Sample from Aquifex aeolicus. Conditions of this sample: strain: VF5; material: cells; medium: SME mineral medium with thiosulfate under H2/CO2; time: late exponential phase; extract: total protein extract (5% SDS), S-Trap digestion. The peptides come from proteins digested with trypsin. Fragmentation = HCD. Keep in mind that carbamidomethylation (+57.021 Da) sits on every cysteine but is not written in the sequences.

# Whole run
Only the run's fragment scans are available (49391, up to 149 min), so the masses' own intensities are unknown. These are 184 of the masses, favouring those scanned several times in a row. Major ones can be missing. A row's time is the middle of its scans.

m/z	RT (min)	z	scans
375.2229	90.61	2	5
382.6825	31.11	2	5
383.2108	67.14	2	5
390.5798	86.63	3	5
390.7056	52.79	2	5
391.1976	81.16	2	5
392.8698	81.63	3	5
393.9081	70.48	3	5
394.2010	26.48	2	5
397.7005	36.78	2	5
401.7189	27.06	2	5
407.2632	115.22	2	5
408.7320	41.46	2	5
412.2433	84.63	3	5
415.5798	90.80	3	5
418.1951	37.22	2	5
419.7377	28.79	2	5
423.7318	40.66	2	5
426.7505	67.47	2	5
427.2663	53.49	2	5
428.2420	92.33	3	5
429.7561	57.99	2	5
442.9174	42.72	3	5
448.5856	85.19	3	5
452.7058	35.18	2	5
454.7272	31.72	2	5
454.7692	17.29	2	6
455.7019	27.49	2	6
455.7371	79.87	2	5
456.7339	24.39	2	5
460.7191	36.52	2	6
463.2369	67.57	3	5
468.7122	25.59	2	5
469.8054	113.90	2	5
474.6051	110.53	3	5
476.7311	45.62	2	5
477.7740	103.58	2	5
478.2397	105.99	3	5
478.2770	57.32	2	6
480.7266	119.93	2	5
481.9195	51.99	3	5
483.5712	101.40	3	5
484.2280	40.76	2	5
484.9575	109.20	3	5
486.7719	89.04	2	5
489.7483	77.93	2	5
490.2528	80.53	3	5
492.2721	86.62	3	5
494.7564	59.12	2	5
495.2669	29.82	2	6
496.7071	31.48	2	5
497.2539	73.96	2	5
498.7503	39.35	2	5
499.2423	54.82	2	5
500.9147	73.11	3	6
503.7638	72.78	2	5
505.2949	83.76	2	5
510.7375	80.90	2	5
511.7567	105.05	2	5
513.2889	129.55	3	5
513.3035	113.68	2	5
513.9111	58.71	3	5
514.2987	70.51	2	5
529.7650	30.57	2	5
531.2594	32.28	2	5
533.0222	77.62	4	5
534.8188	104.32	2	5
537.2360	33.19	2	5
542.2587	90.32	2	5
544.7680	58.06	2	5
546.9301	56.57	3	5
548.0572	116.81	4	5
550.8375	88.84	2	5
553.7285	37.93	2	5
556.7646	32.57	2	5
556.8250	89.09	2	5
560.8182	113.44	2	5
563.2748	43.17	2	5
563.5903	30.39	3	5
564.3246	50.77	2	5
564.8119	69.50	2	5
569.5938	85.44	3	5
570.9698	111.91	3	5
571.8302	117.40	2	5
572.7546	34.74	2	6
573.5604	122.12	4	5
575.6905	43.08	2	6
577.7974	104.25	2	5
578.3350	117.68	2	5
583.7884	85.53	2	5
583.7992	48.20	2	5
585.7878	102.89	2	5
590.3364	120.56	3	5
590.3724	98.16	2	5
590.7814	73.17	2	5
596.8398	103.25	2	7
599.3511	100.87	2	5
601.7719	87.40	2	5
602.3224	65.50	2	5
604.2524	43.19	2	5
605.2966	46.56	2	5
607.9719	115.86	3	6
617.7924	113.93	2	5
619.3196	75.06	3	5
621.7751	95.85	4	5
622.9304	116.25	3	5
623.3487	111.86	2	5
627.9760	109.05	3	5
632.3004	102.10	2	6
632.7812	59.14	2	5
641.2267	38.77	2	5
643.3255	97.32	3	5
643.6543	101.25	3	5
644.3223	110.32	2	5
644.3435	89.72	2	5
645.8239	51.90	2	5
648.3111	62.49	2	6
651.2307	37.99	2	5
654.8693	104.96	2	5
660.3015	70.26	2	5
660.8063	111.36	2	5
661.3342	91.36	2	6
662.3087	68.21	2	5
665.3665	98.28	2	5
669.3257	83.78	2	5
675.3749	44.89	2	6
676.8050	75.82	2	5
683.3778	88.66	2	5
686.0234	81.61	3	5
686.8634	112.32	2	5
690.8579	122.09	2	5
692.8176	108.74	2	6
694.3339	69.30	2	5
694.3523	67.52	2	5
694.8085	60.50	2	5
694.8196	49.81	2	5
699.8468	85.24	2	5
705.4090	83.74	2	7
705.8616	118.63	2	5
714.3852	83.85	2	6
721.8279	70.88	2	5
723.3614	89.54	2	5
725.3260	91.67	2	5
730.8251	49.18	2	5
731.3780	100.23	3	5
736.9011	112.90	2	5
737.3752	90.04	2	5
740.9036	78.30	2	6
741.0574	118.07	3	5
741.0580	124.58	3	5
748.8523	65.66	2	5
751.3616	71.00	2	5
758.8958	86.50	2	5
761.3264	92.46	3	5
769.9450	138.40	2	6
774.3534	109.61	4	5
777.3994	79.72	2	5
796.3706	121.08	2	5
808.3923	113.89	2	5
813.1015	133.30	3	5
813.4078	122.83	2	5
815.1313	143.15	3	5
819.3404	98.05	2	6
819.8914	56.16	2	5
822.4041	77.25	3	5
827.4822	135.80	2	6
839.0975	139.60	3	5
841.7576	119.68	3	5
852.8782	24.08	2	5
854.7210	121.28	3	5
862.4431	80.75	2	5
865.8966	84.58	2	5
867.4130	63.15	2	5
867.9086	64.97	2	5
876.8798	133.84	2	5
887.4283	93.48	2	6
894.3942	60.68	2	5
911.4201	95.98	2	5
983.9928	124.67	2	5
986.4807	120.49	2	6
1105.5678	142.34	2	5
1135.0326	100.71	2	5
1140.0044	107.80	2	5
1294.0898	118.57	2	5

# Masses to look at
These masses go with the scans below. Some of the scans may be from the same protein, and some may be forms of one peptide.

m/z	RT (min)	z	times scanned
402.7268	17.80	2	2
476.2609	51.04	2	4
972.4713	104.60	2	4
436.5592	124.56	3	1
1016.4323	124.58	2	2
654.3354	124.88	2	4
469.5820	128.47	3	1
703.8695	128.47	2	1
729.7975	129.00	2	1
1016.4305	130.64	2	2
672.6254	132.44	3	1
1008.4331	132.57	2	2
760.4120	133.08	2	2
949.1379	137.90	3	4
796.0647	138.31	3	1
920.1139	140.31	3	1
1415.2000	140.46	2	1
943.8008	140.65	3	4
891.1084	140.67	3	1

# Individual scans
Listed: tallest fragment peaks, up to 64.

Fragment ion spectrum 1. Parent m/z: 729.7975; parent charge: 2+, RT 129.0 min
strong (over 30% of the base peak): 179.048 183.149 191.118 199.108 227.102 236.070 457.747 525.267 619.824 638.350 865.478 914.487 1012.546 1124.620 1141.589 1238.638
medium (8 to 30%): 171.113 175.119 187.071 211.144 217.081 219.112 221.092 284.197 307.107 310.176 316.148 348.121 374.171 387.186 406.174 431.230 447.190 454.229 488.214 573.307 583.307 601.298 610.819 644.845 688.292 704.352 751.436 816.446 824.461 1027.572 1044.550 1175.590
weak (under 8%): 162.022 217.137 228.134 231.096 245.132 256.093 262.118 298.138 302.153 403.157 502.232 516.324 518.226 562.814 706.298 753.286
Best hit: GESEFGVMSEVAGC, 90%
Protein: Ferredoxin oxidoreductase alpha subunit (forA1, O67254)
Labelled peaks:
y1 179.048
b2 187.071
y2 236.070
b3-H2O 256.093
y3 307.107
y4 406.174
b7-H2O 688.292
b7 706.298
y7 753.286

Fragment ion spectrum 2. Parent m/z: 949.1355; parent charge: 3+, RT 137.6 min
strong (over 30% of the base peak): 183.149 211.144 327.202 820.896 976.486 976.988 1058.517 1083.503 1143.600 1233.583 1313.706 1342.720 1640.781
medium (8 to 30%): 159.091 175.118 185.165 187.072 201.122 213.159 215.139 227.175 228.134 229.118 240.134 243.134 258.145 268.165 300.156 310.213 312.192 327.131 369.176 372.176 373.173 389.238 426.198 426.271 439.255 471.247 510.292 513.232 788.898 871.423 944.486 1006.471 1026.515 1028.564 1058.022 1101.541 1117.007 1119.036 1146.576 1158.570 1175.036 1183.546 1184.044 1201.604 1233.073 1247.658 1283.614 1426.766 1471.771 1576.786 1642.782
Best hit: ASVDASISYPITPQSEAAHM(ox)LGELWR, 90%
Protein: Ferredoxin oxidoreductase alpha subunit (forA1, O67254)
Labelled peaks:
W immonium 159.091
y1 175.118
b3-H2O 240.134
b3 258.145
int LGE 300.156
int PIT 312.192
b4 373.173
b5-H2O 426.198
b6-H2O 513.232
y14-CH4SO++ 788.898
y14++ 820.896
y15++ 871.423
y17-CH4SO++ 944.486
y17++ 976.486
y17++ M+1 976.988
y18++ 1058.022
y18++ M+1 1058.517
y19++ 1101.541
y21++ 1201.604
y14-CH4SO 1576.786
y14 1640.781

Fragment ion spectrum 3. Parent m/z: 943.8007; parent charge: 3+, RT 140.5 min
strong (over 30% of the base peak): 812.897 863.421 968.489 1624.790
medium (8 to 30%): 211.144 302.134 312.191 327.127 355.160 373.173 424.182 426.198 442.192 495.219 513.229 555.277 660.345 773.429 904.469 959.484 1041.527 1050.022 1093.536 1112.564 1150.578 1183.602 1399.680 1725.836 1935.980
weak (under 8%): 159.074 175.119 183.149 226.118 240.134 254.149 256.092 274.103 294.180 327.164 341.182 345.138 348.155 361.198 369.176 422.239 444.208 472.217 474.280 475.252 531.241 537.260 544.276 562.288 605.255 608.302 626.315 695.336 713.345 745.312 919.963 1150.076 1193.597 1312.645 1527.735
Relative to scan 2, the neutral mass is about 16.00 Da lighter. The peaks in common include that scan's b4 and y1. Shifted by that mass, divided by the ion's charge: that scan's y14 to 1624.790, y14++ to 812.897, y15++ to 863.421, y17++ to 968.489, y18++ to 1050.022.
Best hit: ASVDASISYPITPQSEAAHMLGELWR, 99%
Protein: Ferredoxin oxidoreductase alpha subunit (forA1, O67254)
Labelled peaks:
b2 159.074
y1 175.119
int PI-CO 183.149
int PI 211.144
int PQ 226.118
b3-H2O 240.134
int DAS-H2O 256.092
int DAS 274.103
int PIT-H2O 294.180
int SVD 302.134
int PIT 312.191
int QSE-H2O 327.127
int TPQ 327.164
int QSE 345.138
int SYP 348.155
b4-H2O 355.160
y2 361.198
b4 373.173
b5-H2O 426.198
int PQSE 442.192
b5 444.208
y3 474.280
int YPIT 475.252
b6-H2O 513.229
b6 531.241
b7-H2O 626.315
y5 660.345
b8-H2O 713.345
y6 773.429
y14++ 812.897
y15++ 863.421
y7 904.469
y16++ 919.963
y17-H2O++ 959.484
y17++ 968.489
y8 1041.527
y18++ 1050.022
y19++ 1093.536
y9 1112.564
y20++ 1150.076
y20++ M+1 1150.578
y10 1183.602
y21++ 1193.597
y11 1312.645
y12 1399.680
y13 1527.735
y14 1624.790
y15 1725.836
y17 1935.980

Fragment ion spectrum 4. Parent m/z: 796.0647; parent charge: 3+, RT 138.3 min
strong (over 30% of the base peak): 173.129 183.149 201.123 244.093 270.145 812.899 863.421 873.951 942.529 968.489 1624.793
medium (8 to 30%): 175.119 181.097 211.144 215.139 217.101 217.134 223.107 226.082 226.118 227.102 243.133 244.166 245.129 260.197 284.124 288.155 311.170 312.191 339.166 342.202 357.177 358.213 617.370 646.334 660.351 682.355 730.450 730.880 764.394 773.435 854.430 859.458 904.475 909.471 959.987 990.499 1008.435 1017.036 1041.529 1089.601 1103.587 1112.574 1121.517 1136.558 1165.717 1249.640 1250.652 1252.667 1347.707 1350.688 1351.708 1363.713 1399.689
Against scan 3, this peptide measures about 443.21 Da lighter. Recurring here: that scan's y7, y8, y9, y12, y14, y14++, y15++ and y17++.
Best hit: SISYPITPQSEAAHMLGELWR, 99%
Protein: Ferredoxin oxidoreductase alpha subunit (forA1, O67254)
Labelled peaks:
a2 173.129
y1 175.119
int PI-CO 183.149
b2 201.123
int PI 211.144
int IT 215.139
int PQ 226.118
int EL 243.133
b3-H2O 270.145
b3 288.155
int PIT 312.191
y5 660.351
y6 773.435
y14++ 812.899
y15-H2O++ 854.430
b8 859.458
y15++ 863.421
y7 904.475
y17-NH3++ 959.987
y17++ 968.489
y8 1041.529
y9 1112.574
y12 1399.689
y14 1624.793

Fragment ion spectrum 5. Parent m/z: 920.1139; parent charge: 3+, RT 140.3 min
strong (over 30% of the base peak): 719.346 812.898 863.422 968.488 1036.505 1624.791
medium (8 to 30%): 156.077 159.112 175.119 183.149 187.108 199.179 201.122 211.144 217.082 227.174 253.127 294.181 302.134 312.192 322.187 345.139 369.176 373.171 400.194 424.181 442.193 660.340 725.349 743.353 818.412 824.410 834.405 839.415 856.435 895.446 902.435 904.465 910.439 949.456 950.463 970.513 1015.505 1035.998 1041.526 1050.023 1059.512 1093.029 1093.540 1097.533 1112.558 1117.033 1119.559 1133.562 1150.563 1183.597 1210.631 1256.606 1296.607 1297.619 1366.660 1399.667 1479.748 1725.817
Against scan 3, this peptide measures about 71.06 Da lighter. The peaks in common include that scan's y10, y12, y14, y14++, y15, y15++, y17++ and y19++.
Best hit: SVDASISYPITPQSEAAHMLGELWR, 90%
Protein: Ferredoxin oxidoreductase alpha subunit (forA1, O67254)
Labelled peaks:
a2 159.112
y1 175.119
int PI-CO 183.149
b2 187.108
int SI 201.122
int PI 211.144
int SE 217.082
int PIT-H2O 294.181
b3 302.134
int PIT 312.192
int QSE 345.139
b4 373.171
b5-H2O 442.193
y5 660.340
y14++ 812.898
y15++ 863.422
b9-H2O 902.435
y7 904.465
y17++ 968.488
b10-H2O 1015.505
y8 1041.526
b20++ 1050.023
y19++ 1093.540
y9 1112.558
y10 1183.597
y12 1399.667
y14 1624.791
y15 1725.817

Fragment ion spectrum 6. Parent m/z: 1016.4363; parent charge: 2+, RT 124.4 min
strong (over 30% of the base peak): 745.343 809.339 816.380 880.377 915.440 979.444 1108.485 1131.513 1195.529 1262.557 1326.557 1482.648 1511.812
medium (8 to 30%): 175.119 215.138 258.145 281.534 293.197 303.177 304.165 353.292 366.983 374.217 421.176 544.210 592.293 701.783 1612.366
Compared with scan 1, this peptide measures about 573.28 Da heavier. Moved by the same mass: scan 1's y2 to 809.339 (y8 here), y3 to 880.377 (y9 here), y4 to 979.444 (y10 here), y7 to 1326.557 (y13 here).
Best hit: GESEFGVMSEVAGCAM(ox)AGAR, 99%
Protein: Ferredoxin oxidoreductase alpha subunit (forA1, O67254)
Labelled peaks:
y1 175.119
y3 303.177
int FGV 304.165
y4 374.217
y6 592.293
y8-CH4SO 745.343
y8 809.339
y9-CH4SO 816.380
y9 880.377
y10-CH4SO 915.440
y10 979.444
y11 1108.485
y12-CH4SO 1131.513
y12 1195.529
y13-CH4SO 1262.557
y13 1326.557
y15 1482.648

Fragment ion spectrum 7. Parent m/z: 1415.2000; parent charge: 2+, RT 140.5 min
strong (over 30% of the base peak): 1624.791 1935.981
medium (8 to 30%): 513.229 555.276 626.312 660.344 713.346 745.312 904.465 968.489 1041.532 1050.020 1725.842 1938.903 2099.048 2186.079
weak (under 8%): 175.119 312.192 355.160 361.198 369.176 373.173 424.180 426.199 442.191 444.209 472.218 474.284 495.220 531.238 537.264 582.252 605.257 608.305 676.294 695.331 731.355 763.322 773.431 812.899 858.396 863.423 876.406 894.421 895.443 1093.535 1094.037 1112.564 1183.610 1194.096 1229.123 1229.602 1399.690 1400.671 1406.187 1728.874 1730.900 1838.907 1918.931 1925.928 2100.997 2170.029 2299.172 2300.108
The same neutral mass as scan 3, at another charge and at about the same time. Shared peaks include scan 3's y14, y14++, y15, y15++, y17, y17++, y18++ and y19++.
Best hit: ASVDASISYPITPQSEAAHMLGELWR, 99%
Protein: Ferredoxin oxidoreductase alpha subunit (forA1, O67254)
Labelled peaks:
y1 175.119
int PIT 312.192
b4-H2O 355.160
y2 361.198
b4 373.173
b5-H2O 426.199
int PQSE 442.191
b5 444.209
y3 474.284
b6-H2O 513.229
b6 531.238
b7-H2O 626.312
y5 660.344
b8-H2O 713.346
b8 731.355
y6 773.431
y14++ 812.899
y15++ 863.423
b9-H2O 876.406
b9 894.421
y7 904.465
y17++ 968.489
y8 1041.532
y18++ 1050.020
y19++ 1093.535
y19++ M+1 1094.037
y9 1112.564
y10 1183.610
y22++ 1229.123
y12 1399.690
precursor-H2O++ 1406.187
y14 1624.791
y15 1725.842
y16 1838.907
y17-NH3 1918.931
b19 1925.928
y17 1935.981
y18 2099.048
b21 2170.029
y19 2186.079
y20 2299.172

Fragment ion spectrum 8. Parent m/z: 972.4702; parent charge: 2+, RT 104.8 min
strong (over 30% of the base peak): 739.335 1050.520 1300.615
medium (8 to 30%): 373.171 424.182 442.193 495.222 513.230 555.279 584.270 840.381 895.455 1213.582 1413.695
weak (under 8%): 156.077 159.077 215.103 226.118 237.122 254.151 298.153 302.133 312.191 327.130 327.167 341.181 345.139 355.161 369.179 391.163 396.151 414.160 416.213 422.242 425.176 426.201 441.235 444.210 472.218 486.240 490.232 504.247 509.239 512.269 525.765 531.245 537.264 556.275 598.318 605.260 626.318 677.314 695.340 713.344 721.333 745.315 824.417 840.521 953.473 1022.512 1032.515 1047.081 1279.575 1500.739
Against scan 3, the neutral mass is about 885.45 Da lighter. Recurring here: scan 3's b2, b4, b5 and b6. Shifted by that mass: scan 3's y8 to 156.077 (y1 here), y10 to 298.153 (y3 here), y14 to 739.335 (y7 here), y15 to 840.381 (y8 here), y17 to 1050.520 (y10 here).
Best hit: ASVDASISYPITPQSEAAH, 99%
Protein: Ferredoxin oxidoreductase alpha subunit (forA1, O67254)
Labelled peaks:
y1 156.077
b2 159.077
int VD 215.103
int PQ 226.118
y3 298.153
int SVD 302.133
int PIT 312.191
int QSE-H2O 327.130
int TPQ 327.167
int QSE 345.139
b4-H2O 355.161
b4 373.171
a5 416.213
b5-H2O 426.201
int PQSE 442.193
b5 444.210
b6-H2O 513.230
y10++ 525.765
b6 531.245
int PQSEAA 584.270
b7-H2O 626.318
b8-H2O 713.344
y7-H2O 721.333
y7 739.335
y8 840.381
y9 953.473
y10-H2O 1032.515
y10 1050.520
y11 1213.582
y12 1300.615
y13 1413.695
y14 1500.739

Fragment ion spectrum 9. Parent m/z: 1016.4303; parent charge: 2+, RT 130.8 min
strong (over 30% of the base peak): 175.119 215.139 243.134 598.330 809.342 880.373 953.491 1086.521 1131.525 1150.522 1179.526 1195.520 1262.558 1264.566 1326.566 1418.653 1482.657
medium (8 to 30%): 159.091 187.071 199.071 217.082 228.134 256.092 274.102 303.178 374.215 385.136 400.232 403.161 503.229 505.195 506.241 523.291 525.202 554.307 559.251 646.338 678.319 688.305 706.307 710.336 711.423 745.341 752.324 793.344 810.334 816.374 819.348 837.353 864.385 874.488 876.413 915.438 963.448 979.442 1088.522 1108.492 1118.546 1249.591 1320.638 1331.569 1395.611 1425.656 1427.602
Same precursor as scan 6, but 6 min later. The peaks in common include that scan's y4, y8, y9, y10, y11, y12, y13 and y15.
Best hit: GESEFGVMSEVAGCAM(ox)AGAR, 99%
Protein: Ferredoxin oxidoreductase alpha subunit (forA1, O67254)
Labelled peaks:
y1 175.119
b2 187.071
int VAG 228.134
b3-H2O 256.092
b3 274.102
y3 303.178
y4 374.215
b4-H2O 385.136
b7-H2O 688.305
b7 706.307
y8-CH4SO 745.341
y7 752.324
y8 809.342
b8-H2O 819.348
b8 837.353
y9 880.373
y10 979.442
y11 1108.492
y12-CH4SO 1131.525
y12 1195.520
b13-H2O 1262.558
y13 1326.566
y15-CH4SO 1418.653
y14 1425.656
y15 1482.657

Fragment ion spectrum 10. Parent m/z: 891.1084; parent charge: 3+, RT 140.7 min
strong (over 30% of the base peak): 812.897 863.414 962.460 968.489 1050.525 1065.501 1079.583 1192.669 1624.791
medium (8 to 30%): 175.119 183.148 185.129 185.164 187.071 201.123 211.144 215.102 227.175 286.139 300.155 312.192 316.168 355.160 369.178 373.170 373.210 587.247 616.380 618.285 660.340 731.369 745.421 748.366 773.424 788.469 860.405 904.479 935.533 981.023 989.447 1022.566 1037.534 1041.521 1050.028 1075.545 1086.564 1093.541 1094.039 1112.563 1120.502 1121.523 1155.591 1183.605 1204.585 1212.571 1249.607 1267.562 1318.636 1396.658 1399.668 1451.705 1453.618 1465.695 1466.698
Relative to scan 5, the neutral mass is about 87.02 Da lighter. Recurring here: that scan's y9, y10, y12, y14, y14++, y15++, y17++ and y19++.
Best hit: VDASISYPITPQSEAAHMLGELWR, 99%
Protein: Ferredoxin oxidoreductase alpha subunit (forA1, O67254)
Labelled peaks:
y1 175.119
b2 215.102
b3 286.139
int LGE 300.155
int PIT 312.192
b4-H2O 355.160
b4 373.170
y5 660.340
y6 773.424
y14++ 812.897
y15++ 863.414
y7 904.479
y17++ 968.489
y8 1041.521
y18++ 1050.028
y18++ M+1 1050.525
y19++ 1093.541
y19++ M+1 1094.039
y9 1112.563
y10 1183.605
y12 1399.668
y14 1624.791

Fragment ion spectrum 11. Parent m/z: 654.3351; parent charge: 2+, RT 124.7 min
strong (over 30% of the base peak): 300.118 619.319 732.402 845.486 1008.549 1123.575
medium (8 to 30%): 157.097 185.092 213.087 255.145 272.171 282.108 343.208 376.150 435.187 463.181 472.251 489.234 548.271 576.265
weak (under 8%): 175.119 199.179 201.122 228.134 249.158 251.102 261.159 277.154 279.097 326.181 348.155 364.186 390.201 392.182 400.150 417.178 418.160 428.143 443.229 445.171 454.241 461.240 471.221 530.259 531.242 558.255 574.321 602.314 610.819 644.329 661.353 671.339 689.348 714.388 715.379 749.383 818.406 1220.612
Best hit: SPDYLLFEAPR, 99%
Protein: Ferredoxin oxidoreductase alpha subunit (forA1, O67254)
Labelled peaks:
a2 157.097
y1 175.119
b2 185.092
int PD 213.087
int YL-CO 249.158
int DY-CO 251.102
y2-NH3 255.145
int LF 261.159
y2 272.171
int YL 277.154
int DY 279.097
b3-H2O 282.108
b3 300.118
y3-NH3 326.181
y3 343.208
int FEA 348.155
int PDY 376.150
int LFE 390.201
int DYL 392.182
a4 435.187
b4-H2O 445.171
y4-H2O 454.241
int LFEA 461.240
b4 463.181
y4 472.251
int PDYL 489.234
a5 548.271
b5-H2O 558.255
b5 576.265
int PDYLL 602.314
y10++ 610.819
y5 619.319
a6 661.353
b6-H2O 671.339
b6 689.348
y6-H2O 714.388
y6-NH3 715.379
y6 732.402
int PDYLLF 749.383
b7-H2O 818.406
y7 845.486
y8 1008.549
y9 1123.575

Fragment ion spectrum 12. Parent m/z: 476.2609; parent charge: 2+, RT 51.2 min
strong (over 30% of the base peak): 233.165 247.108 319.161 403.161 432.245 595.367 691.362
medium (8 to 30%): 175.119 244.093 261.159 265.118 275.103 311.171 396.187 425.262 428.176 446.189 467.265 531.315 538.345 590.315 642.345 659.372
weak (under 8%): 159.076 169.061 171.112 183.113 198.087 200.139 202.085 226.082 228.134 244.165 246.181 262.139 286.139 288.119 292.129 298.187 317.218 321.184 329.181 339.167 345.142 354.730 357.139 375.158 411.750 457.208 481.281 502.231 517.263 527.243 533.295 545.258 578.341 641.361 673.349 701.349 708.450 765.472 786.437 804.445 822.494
Best hit: FITGSEAVK, 99%
Protein: Ferredoxin oxidoreductase alpha subunit (forA1, O67254)
Labelled peaks:
a2 233.165
y2 246.181
b2 261.159
int SEA 288.119
y3 317.218
int GSEA 345.142
y5 533.295
y6 590.315
y7-H2O 673.349
y7 691.362
y8-H2O 786.437
y8 804.445

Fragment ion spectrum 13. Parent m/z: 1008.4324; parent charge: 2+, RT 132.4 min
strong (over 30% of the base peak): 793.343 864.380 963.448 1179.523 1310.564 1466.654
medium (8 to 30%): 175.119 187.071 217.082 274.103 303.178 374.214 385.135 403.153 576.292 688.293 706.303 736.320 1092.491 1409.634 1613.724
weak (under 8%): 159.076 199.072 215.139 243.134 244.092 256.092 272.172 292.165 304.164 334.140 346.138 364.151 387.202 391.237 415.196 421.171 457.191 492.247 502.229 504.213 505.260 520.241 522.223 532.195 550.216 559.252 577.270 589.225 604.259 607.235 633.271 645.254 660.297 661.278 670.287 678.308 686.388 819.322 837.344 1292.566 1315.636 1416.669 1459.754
Against scan 9, the neutral mass is about 16.00 Da lighter. Recurring here: that scan's b2, b3, b7, b8, y1, y3 and y4. Shifted by that mass: that scan's y7 to 736.320, y8 to 793.343, y9 to 864.380, y10 to 963.448, y11 to 1092.491.
Best hit: GESEFGVMSEVAGCAMAGAR, 99%
Protein: Ferredoxin oxidoreductase alpha subunit (forA1, O67254)
Labelled peaks:
a2 159.076
y1 175.119
b2 187.071
int ES-H2O 199.072
int ES 217.082
b3-H2O 256.092
b3 274.103
y3 303.178
int FGV 304.164
int EFG 334.140
int SEF-H2O 346.138
int SEF 364.151
y4 374.214
b4-H2O 385.135
int SEFG 421.171
y5 505.260
a5 522.223
b5 550.216
y6 576.292
b6-H2O 589.225
b6 607.235
a7 678.308
b7-H2O 688.293
b7 706.303
y7 736.320
y8 793.343
b8 837.344
y9 864.380
y10 963.448
y11 1092.491
y12 1179.523
y13 1310.564
y14 1409.634
y15 1466.654
y16 1613.724

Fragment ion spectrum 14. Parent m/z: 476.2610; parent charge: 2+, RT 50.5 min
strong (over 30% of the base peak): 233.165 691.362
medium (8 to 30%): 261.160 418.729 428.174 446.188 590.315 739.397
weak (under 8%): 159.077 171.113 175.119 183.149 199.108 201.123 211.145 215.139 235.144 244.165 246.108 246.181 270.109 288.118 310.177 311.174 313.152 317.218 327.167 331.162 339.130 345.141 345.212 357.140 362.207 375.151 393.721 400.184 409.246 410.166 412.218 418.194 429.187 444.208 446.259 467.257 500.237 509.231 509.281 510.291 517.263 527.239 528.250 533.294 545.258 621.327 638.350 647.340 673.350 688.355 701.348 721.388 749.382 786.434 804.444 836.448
The same precursor as scan 12. The peaks in common include that scan's b2, y2, y3, y5, y6, y7 and y8.
Best hit: FITGSEAVK, 99%
Protein: Ferredoxin oxidoreductase alpha subunit (forA1, O67254)
Labelled peaks:
int TG 159.077
int AV 171.113
int IT 215.139
a2 233.165
int TGS 246.108
y2 246.181
b2 261.160
int SEA-H2O 270.109
int SEA 288.118
y3 317.218
int GSEA 345.141
b3 362.207
int TGSE 375.151
y8-H2O++ 393.721
y4 446.259
precursor-H2O++ 467.257
y5 533.294
y6 590.315
y7-H2O 673.350
y7 691.362
y8-H2O 786.434
y8 804.444

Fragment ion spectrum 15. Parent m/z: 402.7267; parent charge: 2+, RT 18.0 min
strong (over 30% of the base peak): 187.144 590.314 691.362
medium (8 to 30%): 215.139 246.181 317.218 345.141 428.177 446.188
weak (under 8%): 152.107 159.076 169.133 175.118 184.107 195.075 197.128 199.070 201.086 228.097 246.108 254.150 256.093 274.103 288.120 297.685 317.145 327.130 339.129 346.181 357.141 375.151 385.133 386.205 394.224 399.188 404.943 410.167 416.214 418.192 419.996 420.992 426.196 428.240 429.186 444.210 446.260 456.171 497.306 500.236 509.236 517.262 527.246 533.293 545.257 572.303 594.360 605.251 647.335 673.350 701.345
Compared with scan 12, this peptide measures about 147.07 Da lighter. Recurring here: that scan's y2, y3, y5, y6 and y7.
Best hit: ITGSEAVK, 99%
Protein: Ferredoxin oxidoreductase alpha subunit (forA1, O67254)
Labelled peaks:
int TG 159.076
a2 187.144
b2-H2O 197.128
int EA 201.086
b2 215.139
int TGS-H2O 228.097
int TGS 246.108
y2 246.181
b3-H2O 254.150
int GSE-H2O 256.093
int GSE 274.103
int SEA 288.120
y3 317.218
int GSEA 345.141
y7++ 346.181
int TGSE 375.151
y4 446.260
y5 533.293
y6-H2O 572.303
y6 590.314
y7-H2O 673.350
y7 691.362

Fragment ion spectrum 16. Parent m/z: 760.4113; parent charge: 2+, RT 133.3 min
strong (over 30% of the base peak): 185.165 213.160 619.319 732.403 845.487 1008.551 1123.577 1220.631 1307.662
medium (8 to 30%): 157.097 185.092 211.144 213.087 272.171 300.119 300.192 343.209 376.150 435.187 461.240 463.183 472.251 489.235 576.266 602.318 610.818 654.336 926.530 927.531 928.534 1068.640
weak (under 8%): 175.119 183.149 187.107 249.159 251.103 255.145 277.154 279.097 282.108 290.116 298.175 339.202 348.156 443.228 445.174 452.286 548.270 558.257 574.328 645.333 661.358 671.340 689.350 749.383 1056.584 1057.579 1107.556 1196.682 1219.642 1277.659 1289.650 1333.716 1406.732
Against scan 11, the neutral mass is about 212.15 Da heavier. Shared peaks include scan 11's y3, y4, y5, y6, y7, y8, y9 and y10++.
Best hit: IVSPDYLLFEAPR, 99%
Protein: Ferredoxin oxidoreductase alpha subunit (forA1, O67254)
Labelled peaks:
int SP-CO 157.097
y1 175.119
int SP 185.092
a2 185.165
int VS 187.107
int PD 213.087
b2 213.160
int YL-CO 249.159
int DY-CO 251.103
y2-NH3 255.145
y2 272.171
int YL 277.154
int DY 279.097
int SPD-H2O 282.108
int SPD 300.119
b3 300.192
y3 343.209
int FEA 348.156
int PDY 376.150
int LFEA 461.240
int SPDY 463.183
y4 472.251
int PDYL 489.235
int PDYLL 602.318
y10++ 610.818
y5 619.319
y11-H2O++ 645.333
y11++ 654.336
y6 732.403
int PDYLLF 749.383
y7 845.487
y8 1008.551
y9 1123.577
y10 1220.631
y11-H2O 1289.650
y11 1307.662
y12 1406.732

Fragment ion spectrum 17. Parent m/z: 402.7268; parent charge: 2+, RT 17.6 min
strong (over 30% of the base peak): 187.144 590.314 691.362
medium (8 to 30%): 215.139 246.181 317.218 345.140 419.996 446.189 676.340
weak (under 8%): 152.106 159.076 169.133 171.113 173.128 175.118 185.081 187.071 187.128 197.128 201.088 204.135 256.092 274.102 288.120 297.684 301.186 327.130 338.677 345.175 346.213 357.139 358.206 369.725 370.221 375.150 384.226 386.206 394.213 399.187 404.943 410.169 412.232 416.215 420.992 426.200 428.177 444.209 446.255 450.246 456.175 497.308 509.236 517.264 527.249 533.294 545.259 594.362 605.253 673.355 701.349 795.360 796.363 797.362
Same precursor as scan 15 and at about the same time. Recurring here: scan 15's b2, y2, y3, y5, y6 and y7.
Best hit: ITGSEAVK, 99%
Protein: Ferredoxin oxidoreductase alpha subunit (forA1, O67254)
Labelled peaks:
int TG 159.076
int AV 171.113
a2 187.144
b2-H2O 197.128
int EA 201.088
b2 215.139
y2 246.181
int GSE-H2O 256.092
int GSE 274.102
int SEA 288.120
y3 317.218
int GSEA 345.140
int TGSE 375.150
precursor-NH3++ 394.213
y5 533.294
y6 590.314
y7-H2O 673.355
y7 691.362

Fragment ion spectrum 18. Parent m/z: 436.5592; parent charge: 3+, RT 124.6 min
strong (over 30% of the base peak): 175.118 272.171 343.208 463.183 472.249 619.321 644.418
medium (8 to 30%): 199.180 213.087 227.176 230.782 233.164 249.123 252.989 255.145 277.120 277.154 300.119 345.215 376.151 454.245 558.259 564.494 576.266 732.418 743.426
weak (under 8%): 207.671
Same neutral mass as scan 11, at another charge and at about the same time. Shared peaks include scan 11's b3, b4, b5, y1, y2, y3, y4 and y5.
Best hit: SPDYLLFEAPR, 99%
Protein: Ferredoxin oxidoreductase alpha subunit (forA1, O67254)
Labelled peaks:
y1 175.118
int LL-CO 199.180
int PD 213.087
int LL 227.176
int FE-CO 249.123
y2-NH3 255.145
y2 272.171
int FE 277.120
int YL 277.154
b3 300.119
y3 343.208
int PDY 376.151
y4-H2O 454.245
b4 463.183
y4 472.249
b5-H2O 558.259
b5 576.266
y5 619.321

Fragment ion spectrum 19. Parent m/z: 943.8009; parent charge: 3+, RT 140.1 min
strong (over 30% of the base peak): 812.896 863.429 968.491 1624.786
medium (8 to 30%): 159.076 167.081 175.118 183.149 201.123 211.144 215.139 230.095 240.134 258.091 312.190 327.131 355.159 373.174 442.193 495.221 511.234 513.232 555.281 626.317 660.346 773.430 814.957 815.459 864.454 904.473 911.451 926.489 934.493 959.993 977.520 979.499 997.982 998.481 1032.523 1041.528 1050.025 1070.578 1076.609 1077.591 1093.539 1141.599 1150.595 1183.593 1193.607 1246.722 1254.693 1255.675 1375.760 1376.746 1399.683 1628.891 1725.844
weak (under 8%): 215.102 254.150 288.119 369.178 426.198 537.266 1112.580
The same precursor as scan 3 and at about the same time. Shared peaks include that scan's y14, y14++, y15, y15++, y17++, y18++, y19++ and y21++.
Best hit: ASVDASISYPITPQSEAAHMLGELWR, 99%
Protein: Ferredoxin oxidoreductase alpha subunit (forA1, O67254)
Labelled peaks:
b2 159.076
y1 175.118
int PI-CO 183.149
int SI 201.123
int PI 211.144
int VD 215.102
int IT 215.139
b3-H2O 240.134
int SEA 288.119
int PIT 312.190
b4-H2O 355.159
b4 373.174
b5-H2O 426.198
int PQSE 442.193
b6-H2O 513.232
b7-H2O 626.317
y5 660.346
y6 773.430
y14++ 812.896
y15++ 863.429
y7 904.473
y16-NH3++ 911.451
y17-NH3++ 959.993
y17++ 968.491
y8 1041.528
y18++ 1050.025
y19++ 1093.539
y9 1112.580
y10 1183.593
y21++ 1193.607
y12 1399.683
y14 1624.786
y15 1725.844
Another precursor seems to contribute: CPPGVEGIVIDVQVFTR, charge 2, m/z 943.50; its peaks: b2 258.091, b5 511.234, y7 864.454, y9 1076.609, y11 1246.722, y12 1375.760, y15 1628.891

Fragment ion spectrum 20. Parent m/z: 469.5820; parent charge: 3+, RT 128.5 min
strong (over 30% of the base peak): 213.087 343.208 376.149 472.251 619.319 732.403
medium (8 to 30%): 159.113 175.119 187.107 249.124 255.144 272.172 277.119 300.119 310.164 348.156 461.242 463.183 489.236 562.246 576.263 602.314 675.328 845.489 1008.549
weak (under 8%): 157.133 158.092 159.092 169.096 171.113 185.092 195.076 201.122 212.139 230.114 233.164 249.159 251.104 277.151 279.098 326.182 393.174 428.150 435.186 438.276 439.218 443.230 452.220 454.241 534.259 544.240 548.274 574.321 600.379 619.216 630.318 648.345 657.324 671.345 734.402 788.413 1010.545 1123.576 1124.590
Compared with scan 18, this peptide measures about 99.07 Da heavier. The peaks in common include that scan's y1, y2, y3, y4 and y5. Shifted by that mass: that scan's b4 to 562.246 (b5 here), b5 to 675.328 (b6 here).
Best hit: VSPDYLLFEAPR, 99%
Protein: Ferredoxin oxidoreductase alpha subunit (forA1, O67254)
Labelled peaks:
y1-NH3 158.092
a2 159.113
b2-H2O 169.096
y1 175.119
int SP 185.092
b2 187.107
int PD 213.087
int FE-CO 249.124
int DY-CO 251.104
y2-NH3 255.144
y2 272.172
int FE 277.119
int DY 279.098
int SPD 300.119
y5++ 310.164
y3-NH3 326.182
y3 343.208
int FEA 348.156
int PDY 376.149
y4-H2O 454.241
int LFEA 461.242
int SPDY 463.183
y4 472.251
int PDYL 489.236
a5 534.259
b5-H2O 544.240
b5 562.246
int PDYLL 602.314
y5 619.319
b6-H2O 657.324
b6 675.328
y6 732.403
b7 788.413
y7 845.489
y8 1008.549
y9 1123.576

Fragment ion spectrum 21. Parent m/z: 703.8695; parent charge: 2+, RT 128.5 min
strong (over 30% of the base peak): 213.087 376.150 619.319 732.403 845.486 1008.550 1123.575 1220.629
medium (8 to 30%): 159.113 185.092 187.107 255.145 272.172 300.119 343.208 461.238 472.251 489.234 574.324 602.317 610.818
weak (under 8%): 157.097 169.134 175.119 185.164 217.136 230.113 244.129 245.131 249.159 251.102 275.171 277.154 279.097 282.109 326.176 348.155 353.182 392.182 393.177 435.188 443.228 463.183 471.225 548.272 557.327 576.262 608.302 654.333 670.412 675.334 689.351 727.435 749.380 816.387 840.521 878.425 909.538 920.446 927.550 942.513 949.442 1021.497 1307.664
Same neutral mass as scan 20, at another charge and at about the same time. The peaks in common include scan 20's y2, y3, y4, y5, y6, y7, y8 and y9.
Best hit: VSPDYLLFEAPR, 99%
Protein: Ferredoxin oxidoreductase alpha subunit (forA1, O67254)
Labelled peaks:
int SP-CO 157.097
a2 159.113
y1 175.119
int SP 185.092
b2 187.107
int PD 213.087
int YL-CO 249.159
int DY-CO 251.102
y2-NH3 255.145
y2 272.172
int YL 277.154
int DY 279.097
int SPD-H2O 282.109
int SPD 300.119
y3 343.208
int FEA 348.155
int PDY 376.150
int DYL 392.182
int LFEA 461.238
int SPDY 463.183
y4 472.251
int PDYL 489.234
int PDYLL 602.317
y10++ 610.818
y5 619.319
y11++ 654.333
b6 675.334
y6 732.403
int PDYLLF 749.380
y7 845.486
y8 1008.550
y9 1123.575
y10 1220.629
y11 1307.664

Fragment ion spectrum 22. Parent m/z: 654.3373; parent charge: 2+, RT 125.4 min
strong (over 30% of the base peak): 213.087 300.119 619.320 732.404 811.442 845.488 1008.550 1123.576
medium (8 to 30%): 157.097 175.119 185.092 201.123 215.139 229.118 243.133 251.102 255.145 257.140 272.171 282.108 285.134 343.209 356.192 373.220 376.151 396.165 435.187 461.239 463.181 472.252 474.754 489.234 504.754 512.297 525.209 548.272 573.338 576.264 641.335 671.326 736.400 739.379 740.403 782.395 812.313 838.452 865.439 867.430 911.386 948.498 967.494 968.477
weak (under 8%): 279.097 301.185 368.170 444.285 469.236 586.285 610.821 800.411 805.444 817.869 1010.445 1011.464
Same neutral mass as scan 18, in a different charge state. The peaks in common include scan 18's b3, b4, b5, y1, y2, y3, y4 and y5.
Best hit: SPDYLLFEAPR, 99%
Protein: Ferredoxin oxidoreductase alpha subunit (forA1, O67254)
Labelled peaks:
a2 157.097
y1 175.119
b2 185.092
int PD 213.087
int DY-CO 251.102
y2-NH3 255.145
y2 272.171
int DY 279.097
b3-H2O 282.108
b3 300.119
y3 343.209
int PDY 376.151
a4 435.187
int LFEA 461.239
b4 463.181
y4 472.252
int PDYL 489.234
a5 548.272
b5 576.264
y10++ 610.821
y5 619.320
y6 732.404
y7 845.488
y8 1008.550
y9 1123.576

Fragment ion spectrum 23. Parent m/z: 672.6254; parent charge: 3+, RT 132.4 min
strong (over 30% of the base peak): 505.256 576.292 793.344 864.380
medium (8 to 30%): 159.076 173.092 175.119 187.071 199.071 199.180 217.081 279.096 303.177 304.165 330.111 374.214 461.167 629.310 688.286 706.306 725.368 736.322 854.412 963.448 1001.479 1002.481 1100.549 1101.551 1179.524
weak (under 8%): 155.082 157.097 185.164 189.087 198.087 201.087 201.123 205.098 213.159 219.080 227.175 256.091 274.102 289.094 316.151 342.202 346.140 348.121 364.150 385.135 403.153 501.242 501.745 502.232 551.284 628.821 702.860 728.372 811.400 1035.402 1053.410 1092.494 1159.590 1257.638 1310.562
The same neutral mass as scan 13, at another charge and at about the same time. The peaks in common include that scan's y6, y7, y8, y9, y10, y11, y12 and y13.
Best hit: GESEFGVMSEVAGCAMAGAR, 99%
Protein: Ferredoxin oxidoreductase alpha subunit (forA1, O67254)
Labelled peaks:
int GV 157.097
a2 159.076
y1 175.119
b2 187.071
int ES-CO 189.087
int ES-H2O 199.071
int FG 205.098
int ES 217.081
int MS 219.080
b3-H2O 256.091
b3 274.102
int AGC 289.094
y3 303.177
int FGV 304.165
int SEV 316.151
int MSE-H2O 330.111
int MSE 348.121
y4 374.214
b4-H2O 385.135
y5 505.256
y6 576.292
b7-H2O 688.286
b7 706.306
y7 736.322
y8 793.344
y9 864.380
y10 963.448
b10-H2O 1035.402
b10 1053.410
y11 1092.494
y12 1179.524
y13 1310.562
Another precursor seems to contribute: EAYDMFGVVFEGHENLR, charge 3, m/z 671.64; its peaks: b2 201.087, b3 364.150, y6 725.368, y7 854.412, y8 1001.479, y9 1100.549

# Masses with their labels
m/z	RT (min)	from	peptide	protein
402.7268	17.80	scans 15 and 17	ITGSEAVK	forA1
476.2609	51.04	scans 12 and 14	FITGSEAVK	forA1
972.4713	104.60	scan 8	ASVDASISYPITPQSEAAH	forA1
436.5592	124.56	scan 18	SPDYLLFEAPR	forA1
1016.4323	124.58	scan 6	GESEFGVMSEVAGCAM(ox)AGAR	forA1
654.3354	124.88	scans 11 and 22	SPDYLLFEAPR	forA1
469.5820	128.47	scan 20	VSPDYLLFEAPR	forA1
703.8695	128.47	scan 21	VSPDYLLFEAPR	forA1
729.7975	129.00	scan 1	GESEFGVMSEVAGC	forA1
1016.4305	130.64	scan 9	GESEFGVMSEVAGCAM(ox)AGAR	forA1
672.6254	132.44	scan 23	GESEFGVMSEVAGCAMAGAR	forA1
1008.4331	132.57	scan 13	GESEFGVMSEVAGCAMAGAR	forA1
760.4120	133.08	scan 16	IVSPDYLLFEAPR	forA1
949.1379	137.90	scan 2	ASVDASISYPITPQSEAAHM(ox)LGELWR	forA1
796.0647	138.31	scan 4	SISYPITPQSEAAHMLGELWR	forA1
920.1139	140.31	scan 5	SVDASISYPITPQSEAAHMLGELWR	forA1
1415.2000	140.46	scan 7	ASVDASISYPITPQSEAAHMLGELWR	forA1
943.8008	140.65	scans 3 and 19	ASVDASISYPITPQSEAAHMLGELWR	forA1
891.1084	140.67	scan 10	VDASISYPITPQSEAAHMLGELWR	forA1

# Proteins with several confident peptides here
- Scans 1, 2, 3, 4, 5, 6, 7, 8, 9, 10, 11, 12, 13, 14, 15, 16, 17, 18, 19, 20, 21, 22 and 23: 12 peptides of Ferredoxin oxidoreductase alpha subunit (forA1, O67254). These scans cover residues 19-31, 35-43, 49-74 and 84-103 of its 404 residues.